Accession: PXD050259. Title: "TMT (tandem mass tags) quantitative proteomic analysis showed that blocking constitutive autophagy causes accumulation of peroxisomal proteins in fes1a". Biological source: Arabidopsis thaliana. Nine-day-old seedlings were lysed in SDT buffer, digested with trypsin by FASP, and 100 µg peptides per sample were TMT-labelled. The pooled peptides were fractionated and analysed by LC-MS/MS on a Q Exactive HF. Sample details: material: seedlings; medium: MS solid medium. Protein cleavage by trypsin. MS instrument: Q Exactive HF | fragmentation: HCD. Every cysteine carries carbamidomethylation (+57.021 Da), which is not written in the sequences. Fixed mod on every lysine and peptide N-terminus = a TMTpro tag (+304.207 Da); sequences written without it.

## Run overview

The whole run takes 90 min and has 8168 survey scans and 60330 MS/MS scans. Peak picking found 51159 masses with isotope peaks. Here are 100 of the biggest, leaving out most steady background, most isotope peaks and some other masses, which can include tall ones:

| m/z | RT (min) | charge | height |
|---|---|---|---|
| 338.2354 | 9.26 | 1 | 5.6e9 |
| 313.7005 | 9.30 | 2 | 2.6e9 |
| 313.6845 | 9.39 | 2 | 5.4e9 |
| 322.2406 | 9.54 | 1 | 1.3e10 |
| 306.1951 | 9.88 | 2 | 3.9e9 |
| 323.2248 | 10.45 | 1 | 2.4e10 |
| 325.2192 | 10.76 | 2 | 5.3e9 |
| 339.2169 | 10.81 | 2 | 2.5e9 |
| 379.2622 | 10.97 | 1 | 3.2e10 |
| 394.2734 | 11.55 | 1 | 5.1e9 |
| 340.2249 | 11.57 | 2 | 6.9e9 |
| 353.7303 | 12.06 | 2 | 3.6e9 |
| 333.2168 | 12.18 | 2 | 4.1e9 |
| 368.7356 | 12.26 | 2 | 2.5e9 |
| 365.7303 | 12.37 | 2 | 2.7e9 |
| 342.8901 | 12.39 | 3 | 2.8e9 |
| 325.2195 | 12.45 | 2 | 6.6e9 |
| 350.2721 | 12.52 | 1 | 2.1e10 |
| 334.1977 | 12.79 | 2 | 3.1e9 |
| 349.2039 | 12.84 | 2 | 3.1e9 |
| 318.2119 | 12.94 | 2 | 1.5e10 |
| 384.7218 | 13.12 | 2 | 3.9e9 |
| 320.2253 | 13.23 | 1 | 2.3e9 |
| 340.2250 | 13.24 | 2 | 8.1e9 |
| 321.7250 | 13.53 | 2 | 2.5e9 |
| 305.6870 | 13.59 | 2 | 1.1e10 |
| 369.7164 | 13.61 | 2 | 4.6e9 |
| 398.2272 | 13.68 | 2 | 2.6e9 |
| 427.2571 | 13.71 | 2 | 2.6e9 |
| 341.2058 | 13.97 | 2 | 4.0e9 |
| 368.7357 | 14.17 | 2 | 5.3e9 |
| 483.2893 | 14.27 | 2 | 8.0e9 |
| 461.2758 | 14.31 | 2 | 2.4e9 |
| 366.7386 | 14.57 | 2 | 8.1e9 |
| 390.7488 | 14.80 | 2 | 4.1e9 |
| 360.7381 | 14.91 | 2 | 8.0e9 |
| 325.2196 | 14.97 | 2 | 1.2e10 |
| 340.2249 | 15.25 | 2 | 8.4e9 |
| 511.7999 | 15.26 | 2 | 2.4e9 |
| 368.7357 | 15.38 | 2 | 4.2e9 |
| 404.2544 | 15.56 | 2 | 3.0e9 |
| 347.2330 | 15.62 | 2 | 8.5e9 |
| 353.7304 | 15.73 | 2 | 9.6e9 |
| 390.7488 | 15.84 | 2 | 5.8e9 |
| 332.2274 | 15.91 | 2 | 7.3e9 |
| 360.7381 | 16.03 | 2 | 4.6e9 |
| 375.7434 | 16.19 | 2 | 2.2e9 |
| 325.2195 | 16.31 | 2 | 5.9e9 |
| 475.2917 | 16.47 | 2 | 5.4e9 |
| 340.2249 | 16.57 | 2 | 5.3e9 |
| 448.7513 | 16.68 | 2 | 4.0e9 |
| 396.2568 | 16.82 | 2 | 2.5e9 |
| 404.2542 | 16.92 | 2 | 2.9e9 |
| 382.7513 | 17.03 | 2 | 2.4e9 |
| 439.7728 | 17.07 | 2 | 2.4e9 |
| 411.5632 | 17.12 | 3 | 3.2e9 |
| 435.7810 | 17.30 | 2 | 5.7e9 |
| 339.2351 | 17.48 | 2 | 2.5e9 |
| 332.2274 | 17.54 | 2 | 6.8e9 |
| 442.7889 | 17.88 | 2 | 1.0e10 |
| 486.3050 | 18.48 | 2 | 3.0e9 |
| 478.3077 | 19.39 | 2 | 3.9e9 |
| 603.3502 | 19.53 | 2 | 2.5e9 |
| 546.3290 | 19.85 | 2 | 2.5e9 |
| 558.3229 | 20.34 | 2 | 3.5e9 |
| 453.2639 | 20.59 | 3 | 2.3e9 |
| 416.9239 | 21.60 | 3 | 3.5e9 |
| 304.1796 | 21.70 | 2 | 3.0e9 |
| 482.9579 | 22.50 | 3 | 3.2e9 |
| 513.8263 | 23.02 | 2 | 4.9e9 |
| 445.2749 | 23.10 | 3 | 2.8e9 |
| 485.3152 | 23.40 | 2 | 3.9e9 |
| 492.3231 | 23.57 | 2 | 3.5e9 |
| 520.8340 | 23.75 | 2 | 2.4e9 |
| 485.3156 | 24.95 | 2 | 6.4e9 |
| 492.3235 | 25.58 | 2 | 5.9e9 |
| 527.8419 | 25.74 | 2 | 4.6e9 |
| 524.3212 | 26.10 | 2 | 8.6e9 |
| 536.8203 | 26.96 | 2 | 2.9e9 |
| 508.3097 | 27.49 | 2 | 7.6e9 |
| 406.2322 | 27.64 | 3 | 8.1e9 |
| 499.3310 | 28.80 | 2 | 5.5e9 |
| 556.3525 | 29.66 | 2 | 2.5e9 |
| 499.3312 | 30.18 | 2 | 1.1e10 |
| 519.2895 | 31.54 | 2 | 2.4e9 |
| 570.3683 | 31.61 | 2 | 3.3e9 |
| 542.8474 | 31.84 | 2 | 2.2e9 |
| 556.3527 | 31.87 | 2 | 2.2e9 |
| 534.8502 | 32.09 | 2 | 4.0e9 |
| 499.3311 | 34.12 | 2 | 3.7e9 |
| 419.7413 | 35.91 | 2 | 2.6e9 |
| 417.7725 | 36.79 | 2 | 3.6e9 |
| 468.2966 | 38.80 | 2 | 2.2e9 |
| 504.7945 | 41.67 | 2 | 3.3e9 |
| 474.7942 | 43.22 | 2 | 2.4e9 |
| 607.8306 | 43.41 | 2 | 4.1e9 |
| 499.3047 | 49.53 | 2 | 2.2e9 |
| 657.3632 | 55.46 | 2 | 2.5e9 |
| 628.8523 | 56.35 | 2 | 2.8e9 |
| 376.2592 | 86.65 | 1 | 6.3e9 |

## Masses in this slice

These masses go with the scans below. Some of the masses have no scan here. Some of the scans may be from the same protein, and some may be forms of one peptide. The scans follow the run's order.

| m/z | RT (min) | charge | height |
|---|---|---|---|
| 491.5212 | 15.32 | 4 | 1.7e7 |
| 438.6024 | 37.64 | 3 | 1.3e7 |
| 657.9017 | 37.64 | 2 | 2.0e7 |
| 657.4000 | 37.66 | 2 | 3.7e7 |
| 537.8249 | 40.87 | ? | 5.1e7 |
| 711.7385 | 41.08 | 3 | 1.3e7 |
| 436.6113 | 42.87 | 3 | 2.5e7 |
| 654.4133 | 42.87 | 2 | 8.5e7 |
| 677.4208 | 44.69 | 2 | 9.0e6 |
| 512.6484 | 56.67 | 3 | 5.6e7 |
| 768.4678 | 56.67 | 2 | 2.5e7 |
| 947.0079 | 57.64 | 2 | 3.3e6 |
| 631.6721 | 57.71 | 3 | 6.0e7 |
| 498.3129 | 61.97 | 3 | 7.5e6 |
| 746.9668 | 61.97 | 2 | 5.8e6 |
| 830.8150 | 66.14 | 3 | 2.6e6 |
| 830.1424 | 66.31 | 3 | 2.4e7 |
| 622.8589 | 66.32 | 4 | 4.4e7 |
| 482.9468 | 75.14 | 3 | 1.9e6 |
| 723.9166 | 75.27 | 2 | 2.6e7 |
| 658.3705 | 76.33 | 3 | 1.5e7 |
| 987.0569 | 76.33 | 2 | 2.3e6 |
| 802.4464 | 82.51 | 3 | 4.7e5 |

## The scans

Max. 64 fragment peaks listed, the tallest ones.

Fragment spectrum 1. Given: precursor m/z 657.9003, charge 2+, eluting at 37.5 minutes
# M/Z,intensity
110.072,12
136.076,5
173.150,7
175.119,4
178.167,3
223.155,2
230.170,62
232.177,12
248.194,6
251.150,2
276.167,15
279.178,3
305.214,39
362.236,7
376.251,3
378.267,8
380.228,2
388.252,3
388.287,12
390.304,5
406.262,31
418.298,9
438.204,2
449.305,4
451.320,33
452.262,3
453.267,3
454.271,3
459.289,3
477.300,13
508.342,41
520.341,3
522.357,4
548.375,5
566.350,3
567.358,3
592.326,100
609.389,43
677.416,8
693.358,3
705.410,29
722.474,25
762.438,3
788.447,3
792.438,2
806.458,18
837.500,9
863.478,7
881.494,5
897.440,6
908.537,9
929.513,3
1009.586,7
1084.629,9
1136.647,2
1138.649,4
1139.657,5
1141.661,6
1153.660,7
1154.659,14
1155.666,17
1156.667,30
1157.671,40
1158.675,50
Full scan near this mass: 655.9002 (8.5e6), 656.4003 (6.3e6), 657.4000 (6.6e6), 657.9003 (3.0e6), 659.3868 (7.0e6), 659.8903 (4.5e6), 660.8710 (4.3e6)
Sequences that fit: {"TADITGK with an M+1 precursor": "99%"}
Ions assigned:
mz,ion
305.21,cleaved tag
378.27,a1
406.26,b1
449.31,a2
451.32,y1
459.29,b2-H2O
477.30,b2
508.34,y2
592.33,b3
609.39,y3
677.42,a4
705.41,b4
722.47,y4
788.45,b5-H2O
806.46,b5
837.50,y5
863.48,b6
908.54,y6

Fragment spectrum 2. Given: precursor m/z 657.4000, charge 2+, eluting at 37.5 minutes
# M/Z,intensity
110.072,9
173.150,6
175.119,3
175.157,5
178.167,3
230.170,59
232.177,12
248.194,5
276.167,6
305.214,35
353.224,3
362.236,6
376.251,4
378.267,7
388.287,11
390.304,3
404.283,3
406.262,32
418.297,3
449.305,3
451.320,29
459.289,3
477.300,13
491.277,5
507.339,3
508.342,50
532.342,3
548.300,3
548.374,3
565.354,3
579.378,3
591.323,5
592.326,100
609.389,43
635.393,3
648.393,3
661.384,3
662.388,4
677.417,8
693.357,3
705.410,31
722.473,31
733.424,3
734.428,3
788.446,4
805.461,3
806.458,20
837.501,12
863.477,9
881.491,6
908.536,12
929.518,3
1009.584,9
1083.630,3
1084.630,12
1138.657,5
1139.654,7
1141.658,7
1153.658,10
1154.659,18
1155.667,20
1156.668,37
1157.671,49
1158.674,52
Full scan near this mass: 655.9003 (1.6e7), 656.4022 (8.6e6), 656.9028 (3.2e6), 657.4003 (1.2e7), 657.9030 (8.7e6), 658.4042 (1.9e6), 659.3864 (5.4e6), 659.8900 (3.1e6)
Sequences that fit: {"TADITGK": "99%"}
Ions assigned:
mz,ion
305.21,cleaved tag
353.22,y4-NH3²⁺
378.27,a1
406.26,b1
449.31,a2
451.32,y1
459.29,b2-H2O
477.30,b2
508.34,y2
592.33,b3
609.39,y3
648.39,parent-H2O²⁺
677.42,a4
705.41,b4
722.47,y4
788.45,b5-H2O
806.46,b5
837.50,y5
863.48,b6
908.54,y6

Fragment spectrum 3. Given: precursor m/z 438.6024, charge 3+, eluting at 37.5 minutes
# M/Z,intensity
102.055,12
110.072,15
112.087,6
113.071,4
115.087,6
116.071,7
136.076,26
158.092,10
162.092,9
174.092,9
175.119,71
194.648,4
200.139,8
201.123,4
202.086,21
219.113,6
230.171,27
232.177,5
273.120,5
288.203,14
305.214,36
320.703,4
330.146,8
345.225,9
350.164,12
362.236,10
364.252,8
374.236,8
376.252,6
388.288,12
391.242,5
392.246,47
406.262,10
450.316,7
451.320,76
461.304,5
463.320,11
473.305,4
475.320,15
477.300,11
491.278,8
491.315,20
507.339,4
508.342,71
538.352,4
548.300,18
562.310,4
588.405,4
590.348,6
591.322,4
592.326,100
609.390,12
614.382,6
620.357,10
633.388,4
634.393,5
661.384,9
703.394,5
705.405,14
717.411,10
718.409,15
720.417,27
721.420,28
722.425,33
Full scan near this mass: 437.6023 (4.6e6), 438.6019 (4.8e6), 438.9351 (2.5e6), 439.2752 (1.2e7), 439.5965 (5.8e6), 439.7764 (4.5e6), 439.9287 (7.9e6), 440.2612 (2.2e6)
Same neutral mass as scan 2, at another charge and at about the same time. Shared peaks include scan 2's b1, b2, b3, b4, y1, y2 and y3.
Sequences that fit: {"TADITGK": "98%"}
Ions assigned:
mz,ion
305.21,cleaved tag
406.26,b1
451.32,y1
477.30,b2
491.32,y2-NH3
508.34,y2
592.33,b3
609.39,y3
705.41,b4

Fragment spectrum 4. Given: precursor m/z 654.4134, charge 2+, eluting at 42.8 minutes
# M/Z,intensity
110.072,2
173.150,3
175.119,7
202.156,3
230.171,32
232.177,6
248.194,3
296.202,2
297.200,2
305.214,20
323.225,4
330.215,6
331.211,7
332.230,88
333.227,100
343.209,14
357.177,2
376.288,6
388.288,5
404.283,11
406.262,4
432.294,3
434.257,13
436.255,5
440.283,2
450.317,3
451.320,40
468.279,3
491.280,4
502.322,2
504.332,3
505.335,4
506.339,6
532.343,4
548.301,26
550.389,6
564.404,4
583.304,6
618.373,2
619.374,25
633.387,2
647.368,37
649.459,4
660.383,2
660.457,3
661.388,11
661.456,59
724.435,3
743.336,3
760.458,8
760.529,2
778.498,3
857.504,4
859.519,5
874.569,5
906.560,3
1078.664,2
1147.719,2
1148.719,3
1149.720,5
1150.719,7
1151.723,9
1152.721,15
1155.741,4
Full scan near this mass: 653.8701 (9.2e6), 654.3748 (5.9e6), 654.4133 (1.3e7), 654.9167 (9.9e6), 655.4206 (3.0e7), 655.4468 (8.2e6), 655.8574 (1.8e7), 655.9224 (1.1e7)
Sequences that fit: {"EGGVPLK": "99%"}
Ions assigned:
mz,ion
305.21,cleaved tag
406.26,a1
434.26,b1
451.32,y1
491.28,b2
548.30,b3
564.40,y2
619.37,a4
647.37,b4
661.46,y3
760.53,y4
857.50,b6
874.57,y6

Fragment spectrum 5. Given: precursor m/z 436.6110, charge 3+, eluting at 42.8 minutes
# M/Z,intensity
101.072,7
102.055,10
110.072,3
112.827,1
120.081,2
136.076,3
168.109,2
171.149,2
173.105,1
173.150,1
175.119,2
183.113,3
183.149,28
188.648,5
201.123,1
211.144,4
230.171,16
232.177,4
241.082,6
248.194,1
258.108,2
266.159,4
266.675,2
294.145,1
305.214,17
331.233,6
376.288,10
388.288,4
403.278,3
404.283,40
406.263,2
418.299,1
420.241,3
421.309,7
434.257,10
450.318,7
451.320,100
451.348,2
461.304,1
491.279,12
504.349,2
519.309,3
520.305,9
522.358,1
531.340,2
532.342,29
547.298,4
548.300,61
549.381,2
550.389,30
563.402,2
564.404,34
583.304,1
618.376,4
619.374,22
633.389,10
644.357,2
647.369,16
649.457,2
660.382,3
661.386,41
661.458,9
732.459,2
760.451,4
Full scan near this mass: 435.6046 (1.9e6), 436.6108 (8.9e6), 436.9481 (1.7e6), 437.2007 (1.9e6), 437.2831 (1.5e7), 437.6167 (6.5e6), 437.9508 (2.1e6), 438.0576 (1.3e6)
Same neutral mass as scan 4, at another charge and at about the same time. The peaks in common include scan 4's b1, b2, b3, b4, y1, y2 and y3.
Sequences that fit: {"EGGVPLK": "95%"}
Ions assigned:
mz,ion
102.06,immonium E
183.15,internal-PL-CO
211.14,internal-PL
305.21,cleaved tag
331.23,y3²⁺
406.26,a1
434.26,b1
451.32,y1
491.28,b2
520.31,a3
548.30,b3
564.40,y2
619.37,a4
647.37,b4
661.46,y3

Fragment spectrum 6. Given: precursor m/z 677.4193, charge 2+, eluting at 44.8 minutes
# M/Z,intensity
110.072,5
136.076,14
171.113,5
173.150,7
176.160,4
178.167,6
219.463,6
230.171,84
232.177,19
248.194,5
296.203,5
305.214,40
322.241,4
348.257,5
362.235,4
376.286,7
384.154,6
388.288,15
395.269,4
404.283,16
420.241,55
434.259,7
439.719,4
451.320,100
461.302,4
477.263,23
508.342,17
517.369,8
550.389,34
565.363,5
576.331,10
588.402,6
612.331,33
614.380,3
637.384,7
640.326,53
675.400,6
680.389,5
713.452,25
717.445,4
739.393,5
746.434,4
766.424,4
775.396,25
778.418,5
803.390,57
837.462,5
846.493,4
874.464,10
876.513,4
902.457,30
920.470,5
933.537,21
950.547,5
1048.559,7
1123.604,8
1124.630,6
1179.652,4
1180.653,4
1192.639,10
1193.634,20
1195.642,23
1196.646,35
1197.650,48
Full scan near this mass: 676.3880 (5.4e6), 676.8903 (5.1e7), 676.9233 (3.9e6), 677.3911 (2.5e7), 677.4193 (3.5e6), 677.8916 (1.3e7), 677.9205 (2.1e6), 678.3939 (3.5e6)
Sequences that fit: {"VLAEEGK": "90%"}
Ions assigned:
mz,ion
305.21,cleaved tag
376.29,a1
404.28,b1
451.32,y1
508.34,y2
517.37,b2
588.40,b3
637.38,y3
717.45,b4
766.42,y4
837.46,y5
846.49,b5
950.55,y6

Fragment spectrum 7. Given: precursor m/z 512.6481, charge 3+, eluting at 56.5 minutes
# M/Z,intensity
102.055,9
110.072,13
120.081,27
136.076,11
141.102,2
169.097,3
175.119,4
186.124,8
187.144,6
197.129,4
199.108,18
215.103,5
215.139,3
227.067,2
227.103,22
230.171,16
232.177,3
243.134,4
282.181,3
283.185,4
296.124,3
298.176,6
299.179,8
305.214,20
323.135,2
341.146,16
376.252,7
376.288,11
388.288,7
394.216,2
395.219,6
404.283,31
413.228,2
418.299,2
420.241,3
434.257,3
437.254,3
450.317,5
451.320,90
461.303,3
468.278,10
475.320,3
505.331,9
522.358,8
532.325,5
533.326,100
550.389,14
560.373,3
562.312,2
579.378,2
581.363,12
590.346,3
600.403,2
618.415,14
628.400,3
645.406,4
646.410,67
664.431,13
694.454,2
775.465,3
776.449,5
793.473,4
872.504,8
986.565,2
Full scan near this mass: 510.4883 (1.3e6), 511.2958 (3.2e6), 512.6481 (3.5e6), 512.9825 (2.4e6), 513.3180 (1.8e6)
Sequences that fit: {"VELPENVK": "99%"}
Ions assigned:
mz,ion
102.06,immonium E
199.11,internal-PE-CO
215.14,internal-EL-CO
227.10,internal-PE
243.13,internal-EL
305.21,cleaved tag
323.14,internal-PEN-H2O
341.15,internal-PEN
376.29,a1
404.28,b1
437.25,y5-NH3²⁺
451.32,y1
505.33,a2
533.33,b2
550.39,y2
618.42,a3
628.40,b3-H2O
646.41,b3
664.43,y3
775.47,y4-H2O
776.45,y4-NH3
793.47,y4
872.50,b5

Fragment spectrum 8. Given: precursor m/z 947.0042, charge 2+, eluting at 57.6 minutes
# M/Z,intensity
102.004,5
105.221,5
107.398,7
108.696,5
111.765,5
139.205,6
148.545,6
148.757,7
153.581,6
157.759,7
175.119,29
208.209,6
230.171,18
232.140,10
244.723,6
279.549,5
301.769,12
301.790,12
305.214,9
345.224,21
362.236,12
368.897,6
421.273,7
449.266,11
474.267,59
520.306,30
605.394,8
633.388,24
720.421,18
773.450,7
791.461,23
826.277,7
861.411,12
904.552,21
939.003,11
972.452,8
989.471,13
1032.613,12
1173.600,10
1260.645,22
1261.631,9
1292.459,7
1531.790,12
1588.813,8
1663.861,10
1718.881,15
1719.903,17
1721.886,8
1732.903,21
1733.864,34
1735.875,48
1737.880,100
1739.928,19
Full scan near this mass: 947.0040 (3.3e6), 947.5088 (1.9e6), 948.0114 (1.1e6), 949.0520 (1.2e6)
Sequences that fit: {"GSALSALQGTNDEIGR": "99%"}
Ions assigned:
mz,ion
175.12,y1
232.14,y2
305.21,cleaved tag
345.22,y3
362.24,b1
421.27,a2
449.27,b2
474.27,y4
520.31,b3
605.39,a4
633.39,b4
720.42,b5
773.45,b6-H2O
791.46,b6
861.41,y8
904.55,b7
972.45,y9-NH3
989.47,y9
1032.61,b8
1173.60,y11
1531.79,y15
1718.88,b15

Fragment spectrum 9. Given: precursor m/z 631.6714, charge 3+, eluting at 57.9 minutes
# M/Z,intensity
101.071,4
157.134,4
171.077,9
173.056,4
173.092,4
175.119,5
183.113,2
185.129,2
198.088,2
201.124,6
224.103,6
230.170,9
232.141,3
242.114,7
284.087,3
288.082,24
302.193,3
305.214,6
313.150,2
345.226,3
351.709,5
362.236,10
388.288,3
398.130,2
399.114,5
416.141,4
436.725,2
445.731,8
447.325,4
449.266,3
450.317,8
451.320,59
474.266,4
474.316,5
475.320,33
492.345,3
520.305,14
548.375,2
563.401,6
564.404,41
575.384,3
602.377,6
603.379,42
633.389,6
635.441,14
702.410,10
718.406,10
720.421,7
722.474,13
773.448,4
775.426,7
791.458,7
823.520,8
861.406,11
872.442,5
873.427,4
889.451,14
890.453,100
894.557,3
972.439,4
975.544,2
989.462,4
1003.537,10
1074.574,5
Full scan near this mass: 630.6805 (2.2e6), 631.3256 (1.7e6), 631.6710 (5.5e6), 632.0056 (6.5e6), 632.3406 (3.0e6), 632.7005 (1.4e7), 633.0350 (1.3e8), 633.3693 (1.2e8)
Same neutral mass as scan 8, at another charge and at about the same time. Recurring here: that scan's b5, b6, y1, y2, y3, y4, y8 and y9.
Sequences that fit: {"GSALSALQGTNDEIGR": "90%"}
Ions assigned:
mz,ion
101.07,immonium Q
175.12,y1
232.14,y2
305.21,cleaved tag
345.23,y3
362.24,b1
449.27,b2
474.27,y4
520.31,b3
633.39,b4
702.41,b5-H2O
720.42,b5
773.45,b6-H2O
791.46,b6
861.41,y8
972.44,y9-NH3
989.46,y9

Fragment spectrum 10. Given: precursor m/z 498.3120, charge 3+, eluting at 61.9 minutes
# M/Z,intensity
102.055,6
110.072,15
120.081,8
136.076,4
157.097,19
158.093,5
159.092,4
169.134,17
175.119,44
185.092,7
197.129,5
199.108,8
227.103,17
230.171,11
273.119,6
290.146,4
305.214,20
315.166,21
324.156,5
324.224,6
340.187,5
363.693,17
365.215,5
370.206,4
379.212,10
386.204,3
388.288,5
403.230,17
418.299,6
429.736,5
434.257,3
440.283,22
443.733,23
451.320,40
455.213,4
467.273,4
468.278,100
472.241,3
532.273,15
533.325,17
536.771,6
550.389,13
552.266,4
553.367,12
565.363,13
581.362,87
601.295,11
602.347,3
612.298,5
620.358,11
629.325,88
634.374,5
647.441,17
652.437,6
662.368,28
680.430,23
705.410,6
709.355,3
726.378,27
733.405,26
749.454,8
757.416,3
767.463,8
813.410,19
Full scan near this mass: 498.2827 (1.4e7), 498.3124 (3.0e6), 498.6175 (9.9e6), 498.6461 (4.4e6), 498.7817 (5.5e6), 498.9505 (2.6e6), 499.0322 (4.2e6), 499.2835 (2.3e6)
Sequences that fit: {"LDEAIPVK": "99%"}
Ions assigned:
mz,ion
102.06,immonium E
305.21,cleaved tag
324.22,y3²⁺
418.30,b1
451.32,y1
533.33,b2
550.39,y2
634.37,a3
647.44,y3
662.37,b3
705.41,a4
733.41,b4
Likely co-fragmented peptide: YLVSPPEIDR/3 at m/z 498.28, with y1 175.12, y2 290.15, y3 403.23, y4 532.27, b2 581.36, y5 629.33, b3 680.43, y6 726.38, b4 767.46, y7 813.41

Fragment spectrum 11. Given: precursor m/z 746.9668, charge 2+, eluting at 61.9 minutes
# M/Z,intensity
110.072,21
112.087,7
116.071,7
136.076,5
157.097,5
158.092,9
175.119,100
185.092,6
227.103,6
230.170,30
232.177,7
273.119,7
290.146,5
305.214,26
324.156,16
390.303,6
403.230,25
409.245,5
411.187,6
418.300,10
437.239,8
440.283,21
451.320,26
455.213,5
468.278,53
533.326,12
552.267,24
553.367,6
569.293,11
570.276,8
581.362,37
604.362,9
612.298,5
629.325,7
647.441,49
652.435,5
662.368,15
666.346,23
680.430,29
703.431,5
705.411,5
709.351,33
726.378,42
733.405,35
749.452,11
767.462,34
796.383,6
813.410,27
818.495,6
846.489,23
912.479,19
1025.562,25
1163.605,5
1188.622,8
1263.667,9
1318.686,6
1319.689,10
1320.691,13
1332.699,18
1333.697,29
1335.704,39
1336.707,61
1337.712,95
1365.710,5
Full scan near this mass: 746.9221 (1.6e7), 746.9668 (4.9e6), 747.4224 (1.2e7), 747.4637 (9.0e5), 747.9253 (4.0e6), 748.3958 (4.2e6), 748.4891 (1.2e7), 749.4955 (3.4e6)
Same neutral mass as scan 10, in a different charge state and at about the same time. The peaks in common include that scan's b1, b2, b3, b4, y1 and y3.
Sequences that fit: {"LDEAIPVK": "90%"}
Ions assigned:
mz,ion
305.21,cleaved tag
390.30,a1
418.30,b1
451.32,y1
533.33,b2
647.44,y3
662.37,b3
705.41,a4
733.41,b4
818.50,a5
846.49,b5
Likely co-fragmented peptide: YLVSPPEIDR/2 at m/z 746.92, with y1 175.12, y2 290.15, y3 403.23, b2 581.36, y5 629.33, b3 680.43, y6 726.38, b4 767.46, y7 813.41, y8 912.48, y9 1025.56

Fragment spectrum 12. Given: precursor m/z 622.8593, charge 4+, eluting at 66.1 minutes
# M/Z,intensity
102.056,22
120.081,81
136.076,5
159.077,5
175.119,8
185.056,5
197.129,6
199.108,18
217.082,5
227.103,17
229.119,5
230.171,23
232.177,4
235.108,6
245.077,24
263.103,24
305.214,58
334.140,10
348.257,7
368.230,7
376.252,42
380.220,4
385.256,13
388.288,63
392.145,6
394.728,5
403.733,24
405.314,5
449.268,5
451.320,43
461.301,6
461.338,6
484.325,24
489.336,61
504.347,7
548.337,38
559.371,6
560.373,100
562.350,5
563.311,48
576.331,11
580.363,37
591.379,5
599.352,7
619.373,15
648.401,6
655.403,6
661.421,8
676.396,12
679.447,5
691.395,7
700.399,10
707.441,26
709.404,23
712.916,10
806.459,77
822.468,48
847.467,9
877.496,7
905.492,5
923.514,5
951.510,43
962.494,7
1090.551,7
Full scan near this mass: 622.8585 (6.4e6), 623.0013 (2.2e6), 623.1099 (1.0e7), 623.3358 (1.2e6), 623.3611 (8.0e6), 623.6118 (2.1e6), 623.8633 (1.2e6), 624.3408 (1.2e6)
Sequences that fit: {"AIAFDEIDKAPEEK": "99%"}
Ions assigned:
mz,ion
102.06,immonium E
120.08,immonium F
199.11,internal-PE-CO
217.08,internal-DE-CO
227.10,internal-PE
229.12,internal-ID
235.11,internal-FD-CO
245.08,internal-DE
263.10,internal-FD
305.21,cleaved tag
334.14,internal-AFD
348.26,a1
376.25,b1
392.15,internal-FDE
394.73,y4-H2O²⁺
403.73,y4²⁺
451.32,y1
461.34,a2
489.34,b2
504.35,internal-KA
548.34,internal-DK
560.37,b3
562.35,y2-H2O
580.36,y2
619.37,internal-DKA
655.40,y6²⁺
661.42,internal-IDK
679.45,a4
691.40,y3-H2O
707.44,b4
709.40,y3
712.92,y7²⁺
806.46,y4
822.47,b5
877.50,y5
923.51,a6
951.51,b6
Likely co-fragmented peptide: GSNITGADFTDVPLR/3 at m/z 623.00, with y1 175.12, y3 385.26, b2 449.27, y4 484.33, b3 563.31, y5 599.35, b4 676.40, y6 700.40, y7 847.47, y8 962.49, y10 1090.55

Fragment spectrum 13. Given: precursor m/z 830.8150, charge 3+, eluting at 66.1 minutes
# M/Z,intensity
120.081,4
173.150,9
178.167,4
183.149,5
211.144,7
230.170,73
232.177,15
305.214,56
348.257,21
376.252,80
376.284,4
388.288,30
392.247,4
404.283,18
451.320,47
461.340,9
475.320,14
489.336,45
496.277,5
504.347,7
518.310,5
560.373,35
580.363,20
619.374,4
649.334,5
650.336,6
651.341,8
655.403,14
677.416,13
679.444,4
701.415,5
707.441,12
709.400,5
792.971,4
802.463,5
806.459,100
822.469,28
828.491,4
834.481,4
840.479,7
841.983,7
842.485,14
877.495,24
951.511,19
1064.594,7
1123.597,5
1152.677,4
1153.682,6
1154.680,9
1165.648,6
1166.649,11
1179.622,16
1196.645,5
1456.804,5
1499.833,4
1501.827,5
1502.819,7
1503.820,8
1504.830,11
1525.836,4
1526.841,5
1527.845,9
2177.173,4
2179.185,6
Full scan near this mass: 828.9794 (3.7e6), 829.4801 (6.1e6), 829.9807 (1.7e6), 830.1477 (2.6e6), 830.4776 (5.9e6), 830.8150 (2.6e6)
Sequences that fit: {"AIAFDEIDKAPEEK with an M+2 precursor": "99%"}
Ions assigned:
mz,ion
120.08,immonium F
305.21,cleaved tag
348.26,a1
376.25,b1
451.32,y1
461.34,a2
489.34,b2
504.35,internal-KA
560.37,b3
580.36,y2
619.37,internal-DKA
655.40,y6²⁺
679.44,a4
707.44,b4
709.40,y3
806.46,y4
822.47,b5
841.98,b10²⁺
842.49,b10²⁺ iso1
877.50,y5
951.51,b6
1064.59,b7
1179.62,b8

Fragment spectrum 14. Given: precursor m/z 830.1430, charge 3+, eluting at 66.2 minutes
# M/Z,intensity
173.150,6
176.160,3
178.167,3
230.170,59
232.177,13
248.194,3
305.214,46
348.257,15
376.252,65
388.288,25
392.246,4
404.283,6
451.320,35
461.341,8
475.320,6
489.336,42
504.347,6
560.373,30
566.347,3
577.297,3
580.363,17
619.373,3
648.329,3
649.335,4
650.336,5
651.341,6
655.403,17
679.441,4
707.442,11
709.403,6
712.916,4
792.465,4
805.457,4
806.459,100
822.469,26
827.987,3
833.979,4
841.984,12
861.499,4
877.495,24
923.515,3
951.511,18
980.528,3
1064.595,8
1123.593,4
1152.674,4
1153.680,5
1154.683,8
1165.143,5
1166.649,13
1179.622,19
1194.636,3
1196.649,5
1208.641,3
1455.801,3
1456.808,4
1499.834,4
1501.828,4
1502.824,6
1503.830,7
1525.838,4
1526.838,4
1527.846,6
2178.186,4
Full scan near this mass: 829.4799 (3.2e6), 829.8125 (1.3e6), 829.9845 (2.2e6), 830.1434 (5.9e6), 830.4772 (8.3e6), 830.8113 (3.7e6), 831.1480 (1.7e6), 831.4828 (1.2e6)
Same neutral mass as scan 12, in a different charge state and at about the same time. The peaks in common include scan 12's b6, y1, y2, y3, y4, y5, y6²⁺ and y7²⁺.
Sequences that fit: {"AIAFDEIDKAPEEK": "99%"}
Ions assigned:
mz,ion
305.21,cleaved tag
348.26,a1
376.25,b1
451.32,y1
461.34,a2
489.34,b2
504.35,internal-KA
560.37,b3
580.36,y2
619.37,internal-DKA
655.40,y6²⁺
707.44,b4
709.40,y3
712.92,y7²⁺
806.46,y4
822.47,b5
833.98,y9²⁺
841.98,b10²⁺
877.50,y5
923.52,a6
951.51,b6
1064.60,b7
1179.62,b8

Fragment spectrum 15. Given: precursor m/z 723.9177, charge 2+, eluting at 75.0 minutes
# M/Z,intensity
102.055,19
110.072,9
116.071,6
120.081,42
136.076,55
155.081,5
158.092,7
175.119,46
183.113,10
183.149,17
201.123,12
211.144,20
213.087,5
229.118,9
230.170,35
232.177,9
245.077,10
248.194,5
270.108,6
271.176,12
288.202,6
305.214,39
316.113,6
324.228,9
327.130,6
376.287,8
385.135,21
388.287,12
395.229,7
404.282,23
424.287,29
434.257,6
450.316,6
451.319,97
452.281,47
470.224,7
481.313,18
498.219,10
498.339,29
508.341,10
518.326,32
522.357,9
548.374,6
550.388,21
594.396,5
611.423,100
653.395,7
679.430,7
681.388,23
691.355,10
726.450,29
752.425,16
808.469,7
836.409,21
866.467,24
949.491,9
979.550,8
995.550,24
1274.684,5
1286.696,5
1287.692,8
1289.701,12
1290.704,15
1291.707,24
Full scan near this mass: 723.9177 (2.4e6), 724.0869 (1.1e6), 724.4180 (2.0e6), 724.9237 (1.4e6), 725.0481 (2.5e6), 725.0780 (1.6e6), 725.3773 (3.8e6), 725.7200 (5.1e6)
Sequences that fit: {"FPGDDIPIIR": "99%"}
Ions assigned:
mz,ion
120.08,immonium F
158.09,y1-NH3
175.12,y1
270.11,internal-PGD
271.18,y2-NH3
288.20,y2
305.21,cleaved tag
324.23,internal-IPI
385.14,internal-PGDD
424.29,a1
452.28,b1
481.31,y4-NH3
498.22,internal-PGDDI
498.34,y4
594.40,y5-NH3
611.42,y5
726.45,y6
836.41,b5
949.49,b6
995.55,y9
Likely co-fragmented peptide: VNYANISTNNYALDEVEEVK/4 at m/z 724.13, with y1 451.32, b2 518.33, y2 550.39, y3 679.43, b3 681.39, b4 752.43, y4 808.47, b5 866.47, b6 979.55

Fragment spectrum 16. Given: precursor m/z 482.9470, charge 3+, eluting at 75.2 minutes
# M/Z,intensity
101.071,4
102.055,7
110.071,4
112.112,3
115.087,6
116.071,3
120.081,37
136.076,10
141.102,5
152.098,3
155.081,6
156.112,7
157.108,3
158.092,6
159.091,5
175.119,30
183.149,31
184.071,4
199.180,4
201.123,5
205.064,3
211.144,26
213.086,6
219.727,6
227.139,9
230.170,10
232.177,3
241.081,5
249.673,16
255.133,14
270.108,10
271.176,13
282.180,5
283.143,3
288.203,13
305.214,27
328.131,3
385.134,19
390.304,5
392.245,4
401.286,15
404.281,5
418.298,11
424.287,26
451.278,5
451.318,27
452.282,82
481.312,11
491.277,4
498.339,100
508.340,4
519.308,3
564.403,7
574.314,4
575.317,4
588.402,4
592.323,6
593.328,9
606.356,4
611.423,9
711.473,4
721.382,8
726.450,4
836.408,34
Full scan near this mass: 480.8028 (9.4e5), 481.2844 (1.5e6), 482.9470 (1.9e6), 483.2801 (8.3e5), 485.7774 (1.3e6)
Same neutral mass as scan 15, at another charge and at about the same time. The peaks in common include that scan's b1, b5, y1, y2, y4, y5 and y6.
Sequences that fit: {"FPGDDIPIIR": "99%"}
Ions assigned:
mz,ion
120.08,immonium F
155.08,internal-PG
157.11,y1-H2O
158.09,y1-NH3
175.12,y1
183.15,internal-IP-CO
211.14,internal-IP
249.67,y4²⁺
270.11,internal-PGD
271.18,y2-NH3
288.20,y2
305.21,cleaved tag
385.13,internal-PGDD
401.29,y3
424.29,a1
452.28,b1
481.31,y4-NH3
498.34,y4
606.36,b3
611.42,y5
721.38,b4
726.45,y6
836.41,b5

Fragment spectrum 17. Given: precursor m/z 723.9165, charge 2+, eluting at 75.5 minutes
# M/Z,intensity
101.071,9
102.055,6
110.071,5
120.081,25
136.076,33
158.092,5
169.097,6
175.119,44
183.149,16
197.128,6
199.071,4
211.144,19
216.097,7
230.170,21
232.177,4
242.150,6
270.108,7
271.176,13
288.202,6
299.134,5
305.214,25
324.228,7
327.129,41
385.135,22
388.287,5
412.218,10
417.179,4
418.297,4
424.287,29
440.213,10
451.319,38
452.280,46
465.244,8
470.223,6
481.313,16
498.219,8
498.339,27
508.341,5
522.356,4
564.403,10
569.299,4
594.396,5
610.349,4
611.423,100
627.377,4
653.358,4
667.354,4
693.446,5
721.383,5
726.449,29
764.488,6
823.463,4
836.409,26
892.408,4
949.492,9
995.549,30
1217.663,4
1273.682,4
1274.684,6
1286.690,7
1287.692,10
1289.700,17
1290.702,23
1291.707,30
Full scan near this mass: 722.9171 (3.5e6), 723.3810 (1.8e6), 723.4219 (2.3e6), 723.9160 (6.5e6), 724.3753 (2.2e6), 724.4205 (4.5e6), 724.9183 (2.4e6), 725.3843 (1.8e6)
The same neutral mass as scan 16, at another charge and at about the same time. Recurring here: that scan's b1, b4, b5, y1, y2, y4, y5 and y6.
Sequences that fit: {"FPGDDIPIIR": "99%"}
Ions assigned:
mz,ion
120.08,immonium F
158.09,y1-NH3
175.12,y1
183.15,internal-IP-CO
211.14,internal-IP
270.11,internal-PGD
271.18,y2-NH3
288.20,y2
305.21,cleaved tag
324.23,internal-IPI
385.14,internal-PGDD
424.29,a1
452.28,b1
481.31,y4-NH3
498.22,internal-PGDDI
498.34,y4
594.40,y5-NH3
611.42,y5
721.38,b4
726.45,y6
823.46,y7-H2O
836.41,b5
949.49,b6
995.55,y9

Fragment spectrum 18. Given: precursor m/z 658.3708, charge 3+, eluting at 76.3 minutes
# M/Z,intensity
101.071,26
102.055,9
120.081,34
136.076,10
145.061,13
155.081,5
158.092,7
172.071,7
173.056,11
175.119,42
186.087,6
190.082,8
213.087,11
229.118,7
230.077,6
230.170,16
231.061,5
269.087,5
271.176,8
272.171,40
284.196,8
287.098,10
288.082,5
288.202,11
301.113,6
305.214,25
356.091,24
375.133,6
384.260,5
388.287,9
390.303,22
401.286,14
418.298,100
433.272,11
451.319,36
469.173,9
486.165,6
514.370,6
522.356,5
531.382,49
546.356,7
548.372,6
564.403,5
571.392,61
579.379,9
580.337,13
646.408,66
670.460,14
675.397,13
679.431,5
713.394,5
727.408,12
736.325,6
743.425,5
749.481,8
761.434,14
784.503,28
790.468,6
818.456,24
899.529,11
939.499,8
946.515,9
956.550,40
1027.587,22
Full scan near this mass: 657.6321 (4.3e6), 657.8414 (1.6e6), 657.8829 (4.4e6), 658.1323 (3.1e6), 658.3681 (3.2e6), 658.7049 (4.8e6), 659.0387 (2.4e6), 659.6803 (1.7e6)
Sequences that fit: {"ILDN(deam)GQAGDNVGLLLR": "99%"}
Ions assigned:
mz,ion
101.07,immonium Q
145.06,internal-N(deam)G-CO
158.09,y1-NH3
173.06,internal-N(deam)G
175.12,y1
186.09,internal-GQ
229.12,internal-LD
230.08,internal-DN
231.06,internal-DN(deam)
271.18,y2-NH3
284.20,internal-GLL
287.10,internal-GDN
288.08,internal-DN(deam)G
288.20,y2
301.11,internal-N(deam)GQ
305.21,cleaved tag
384.26,y3-NH3
390.30,a1
401.29,y3
418.30,b1
514.37,y4
531.38,b2
571.39,y5
646.41,b3
670.46,y6
743.43,b4-H2O
761.43,b4
784.50,y7
818.46,b5
899.53,y8
946.52,b6
956.55,y9
1027.59,y10

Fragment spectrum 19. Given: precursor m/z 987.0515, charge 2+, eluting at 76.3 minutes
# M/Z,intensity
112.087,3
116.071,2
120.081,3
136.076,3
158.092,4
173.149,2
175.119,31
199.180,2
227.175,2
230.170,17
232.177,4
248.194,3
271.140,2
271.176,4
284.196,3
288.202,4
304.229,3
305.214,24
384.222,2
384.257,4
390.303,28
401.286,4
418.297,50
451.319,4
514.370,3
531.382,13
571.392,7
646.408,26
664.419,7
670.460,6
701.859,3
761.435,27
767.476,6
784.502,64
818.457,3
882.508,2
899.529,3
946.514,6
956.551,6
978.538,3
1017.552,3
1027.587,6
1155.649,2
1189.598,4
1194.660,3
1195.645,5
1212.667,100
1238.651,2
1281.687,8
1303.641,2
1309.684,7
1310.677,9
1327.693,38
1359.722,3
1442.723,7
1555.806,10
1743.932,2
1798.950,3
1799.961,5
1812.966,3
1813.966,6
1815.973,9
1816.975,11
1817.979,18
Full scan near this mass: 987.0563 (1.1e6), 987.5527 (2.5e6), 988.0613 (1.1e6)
Same neutral mass as scan 18, at another charge and at about the same time. Recurring here: scan 18's y3, y4, y5, y6, y7, y8, y9 and y10.
Sequences that fit: {"ILDN(deam)GQAGDNVGLLLR": "99%"}
Ions assigned:
mz,ion
112.09,immonium R-NH3
158.09,y1-NH3
175.12,y1
199.18,internal-LL-CO
227.18,internal-LL
271.14,internal-NVG
271.18,y2-NH3
284.20,internal-GLL
288.20,y2
305.21,cleaved tag
384.22,internal-NVGL
384.26,y3-NH3
390.30,a1
401.29,y3
418.30,b1
514.37,y4
531.38,b2
571.39,y5
646.41,b3
670.46,y6
761.44,b4
767.48,y7-NH3
784.50,y7
818.46,b5
882.51,y8-NH3
899.53,y8
946.51,b6
956.55,y9
978.54,parent-NH3²⁺
1017.55,b7
1027.59,y10
1155.65,y11
1189.60,b9
1194.66,y12-H2O
1195.65,y12-NH3
1212.67,y12
1303.64,b10
1309.68,y13-H2O
1310.68,y13-NH3
1327.69,y13
1442.72,y14
1555.81,y15

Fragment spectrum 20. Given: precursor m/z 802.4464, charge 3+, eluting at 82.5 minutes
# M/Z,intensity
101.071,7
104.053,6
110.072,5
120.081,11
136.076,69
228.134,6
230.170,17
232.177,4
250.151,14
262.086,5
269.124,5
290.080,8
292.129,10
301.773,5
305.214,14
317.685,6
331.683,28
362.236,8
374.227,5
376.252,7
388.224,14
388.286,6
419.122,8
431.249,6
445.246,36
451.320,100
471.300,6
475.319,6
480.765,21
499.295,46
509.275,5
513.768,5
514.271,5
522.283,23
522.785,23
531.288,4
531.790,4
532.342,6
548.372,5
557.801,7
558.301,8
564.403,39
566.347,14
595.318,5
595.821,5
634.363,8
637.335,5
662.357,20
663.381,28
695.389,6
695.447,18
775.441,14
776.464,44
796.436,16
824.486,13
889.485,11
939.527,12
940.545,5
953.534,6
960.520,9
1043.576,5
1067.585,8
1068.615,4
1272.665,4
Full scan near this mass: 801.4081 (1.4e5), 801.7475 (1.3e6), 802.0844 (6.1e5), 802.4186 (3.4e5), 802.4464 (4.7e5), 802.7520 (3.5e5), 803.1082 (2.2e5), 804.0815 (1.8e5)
Sequences that fit: {"AVGMLYQVVDDITEDK with an M+1 precursor": "90%"}
Ions assigned:
mz,ion
101.07,immonium Q
104.05,immonium M
136.08,immonium Y
305.21,cleaved tag
376.25,b1
451.32,y1
475.32,b2
532.34,b3
566.35,y2
663.38,b4
695.39,y3
776.46,b5
796.44,y4
939.53,b6
1067.59,b7

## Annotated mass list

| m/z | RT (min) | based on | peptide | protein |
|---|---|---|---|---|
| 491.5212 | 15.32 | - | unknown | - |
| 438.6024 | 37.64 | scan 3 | TADITGK | TUFA |
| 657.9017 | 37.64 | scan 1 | TADITGK with an M+1 precursor | TUFA |
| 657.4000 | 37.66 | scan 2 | TADITGK | TUFA |
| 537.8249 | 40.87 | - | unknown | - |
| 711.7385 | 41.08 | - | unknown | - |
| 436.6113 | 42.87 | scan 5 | EGGVPLK | TUFA |
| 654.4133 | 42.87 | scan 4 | EGGVPLK | TUFA |
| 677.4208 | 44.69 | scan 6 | VLAEEGK | TUFA |
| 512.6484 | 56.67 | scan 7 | VELPENVK | TUFA |
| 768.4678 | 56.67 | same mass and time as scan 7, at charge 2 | VELPENVK | TUFA |
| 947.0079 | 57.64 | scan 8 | GSALSALQGTNDEIGR | TUFA |
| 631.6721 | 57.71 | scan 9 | GSALSALQGTNDEIGR | TUFA |
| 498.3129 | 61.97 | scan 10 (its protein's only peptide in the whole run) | LDEAIPVK | GGR (rests on one peptide) |
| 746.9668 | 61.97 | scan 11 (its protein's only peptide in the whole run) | LDEAIPVK | GGR (rests on one peptide) |
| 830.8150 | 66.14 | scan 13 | AIAFDEIDKAPEEK with an M+2 precursor | TUFA |
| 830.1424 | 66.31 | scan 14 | AIAFDEIDKAPEEK | TUFA |
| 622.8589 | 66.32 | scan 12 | AIAFDEIDKAPEEK | TUFA |
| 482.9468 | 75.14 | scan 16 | FPGDDIPIIR | TUFA |
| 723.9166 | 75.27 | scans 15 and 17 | FPGDDIPIIR | TUFA |
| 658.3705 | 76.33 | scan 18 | ILDN(deam)GQAGDNVGLLLR | TUFA |
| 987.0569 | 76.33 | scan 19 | ILDN(deam)GQAGDNVGLLLR | TUFA |
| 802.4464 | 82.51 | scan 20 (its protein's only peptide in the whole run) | AVGMLYQVVDDITEDK with an M+1 precursor | GGR (rests on one peptide) |

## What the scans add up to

- Scans 1, 2, 3, 4, 5, 6, 7, 8, 9, 12, 13, 14, 15, 16, 17, 18 and 19: 8 peptides of Elongation factor Tu, mitochondrial (TUFA, Q9ZT91). These scans cover residues 90-96, 99-112, 218-243, 307-313, 325-340 and 395-409 of its 454 residues.
- Scans 10, 11 and 20: 2 peptides of Heterodimeric geranylgeranyl pyrophosphate synthase small subunit, chloroplastic (GGR, Q39108). These scans cover residues 62-69 and 252-267 of its 326 residues.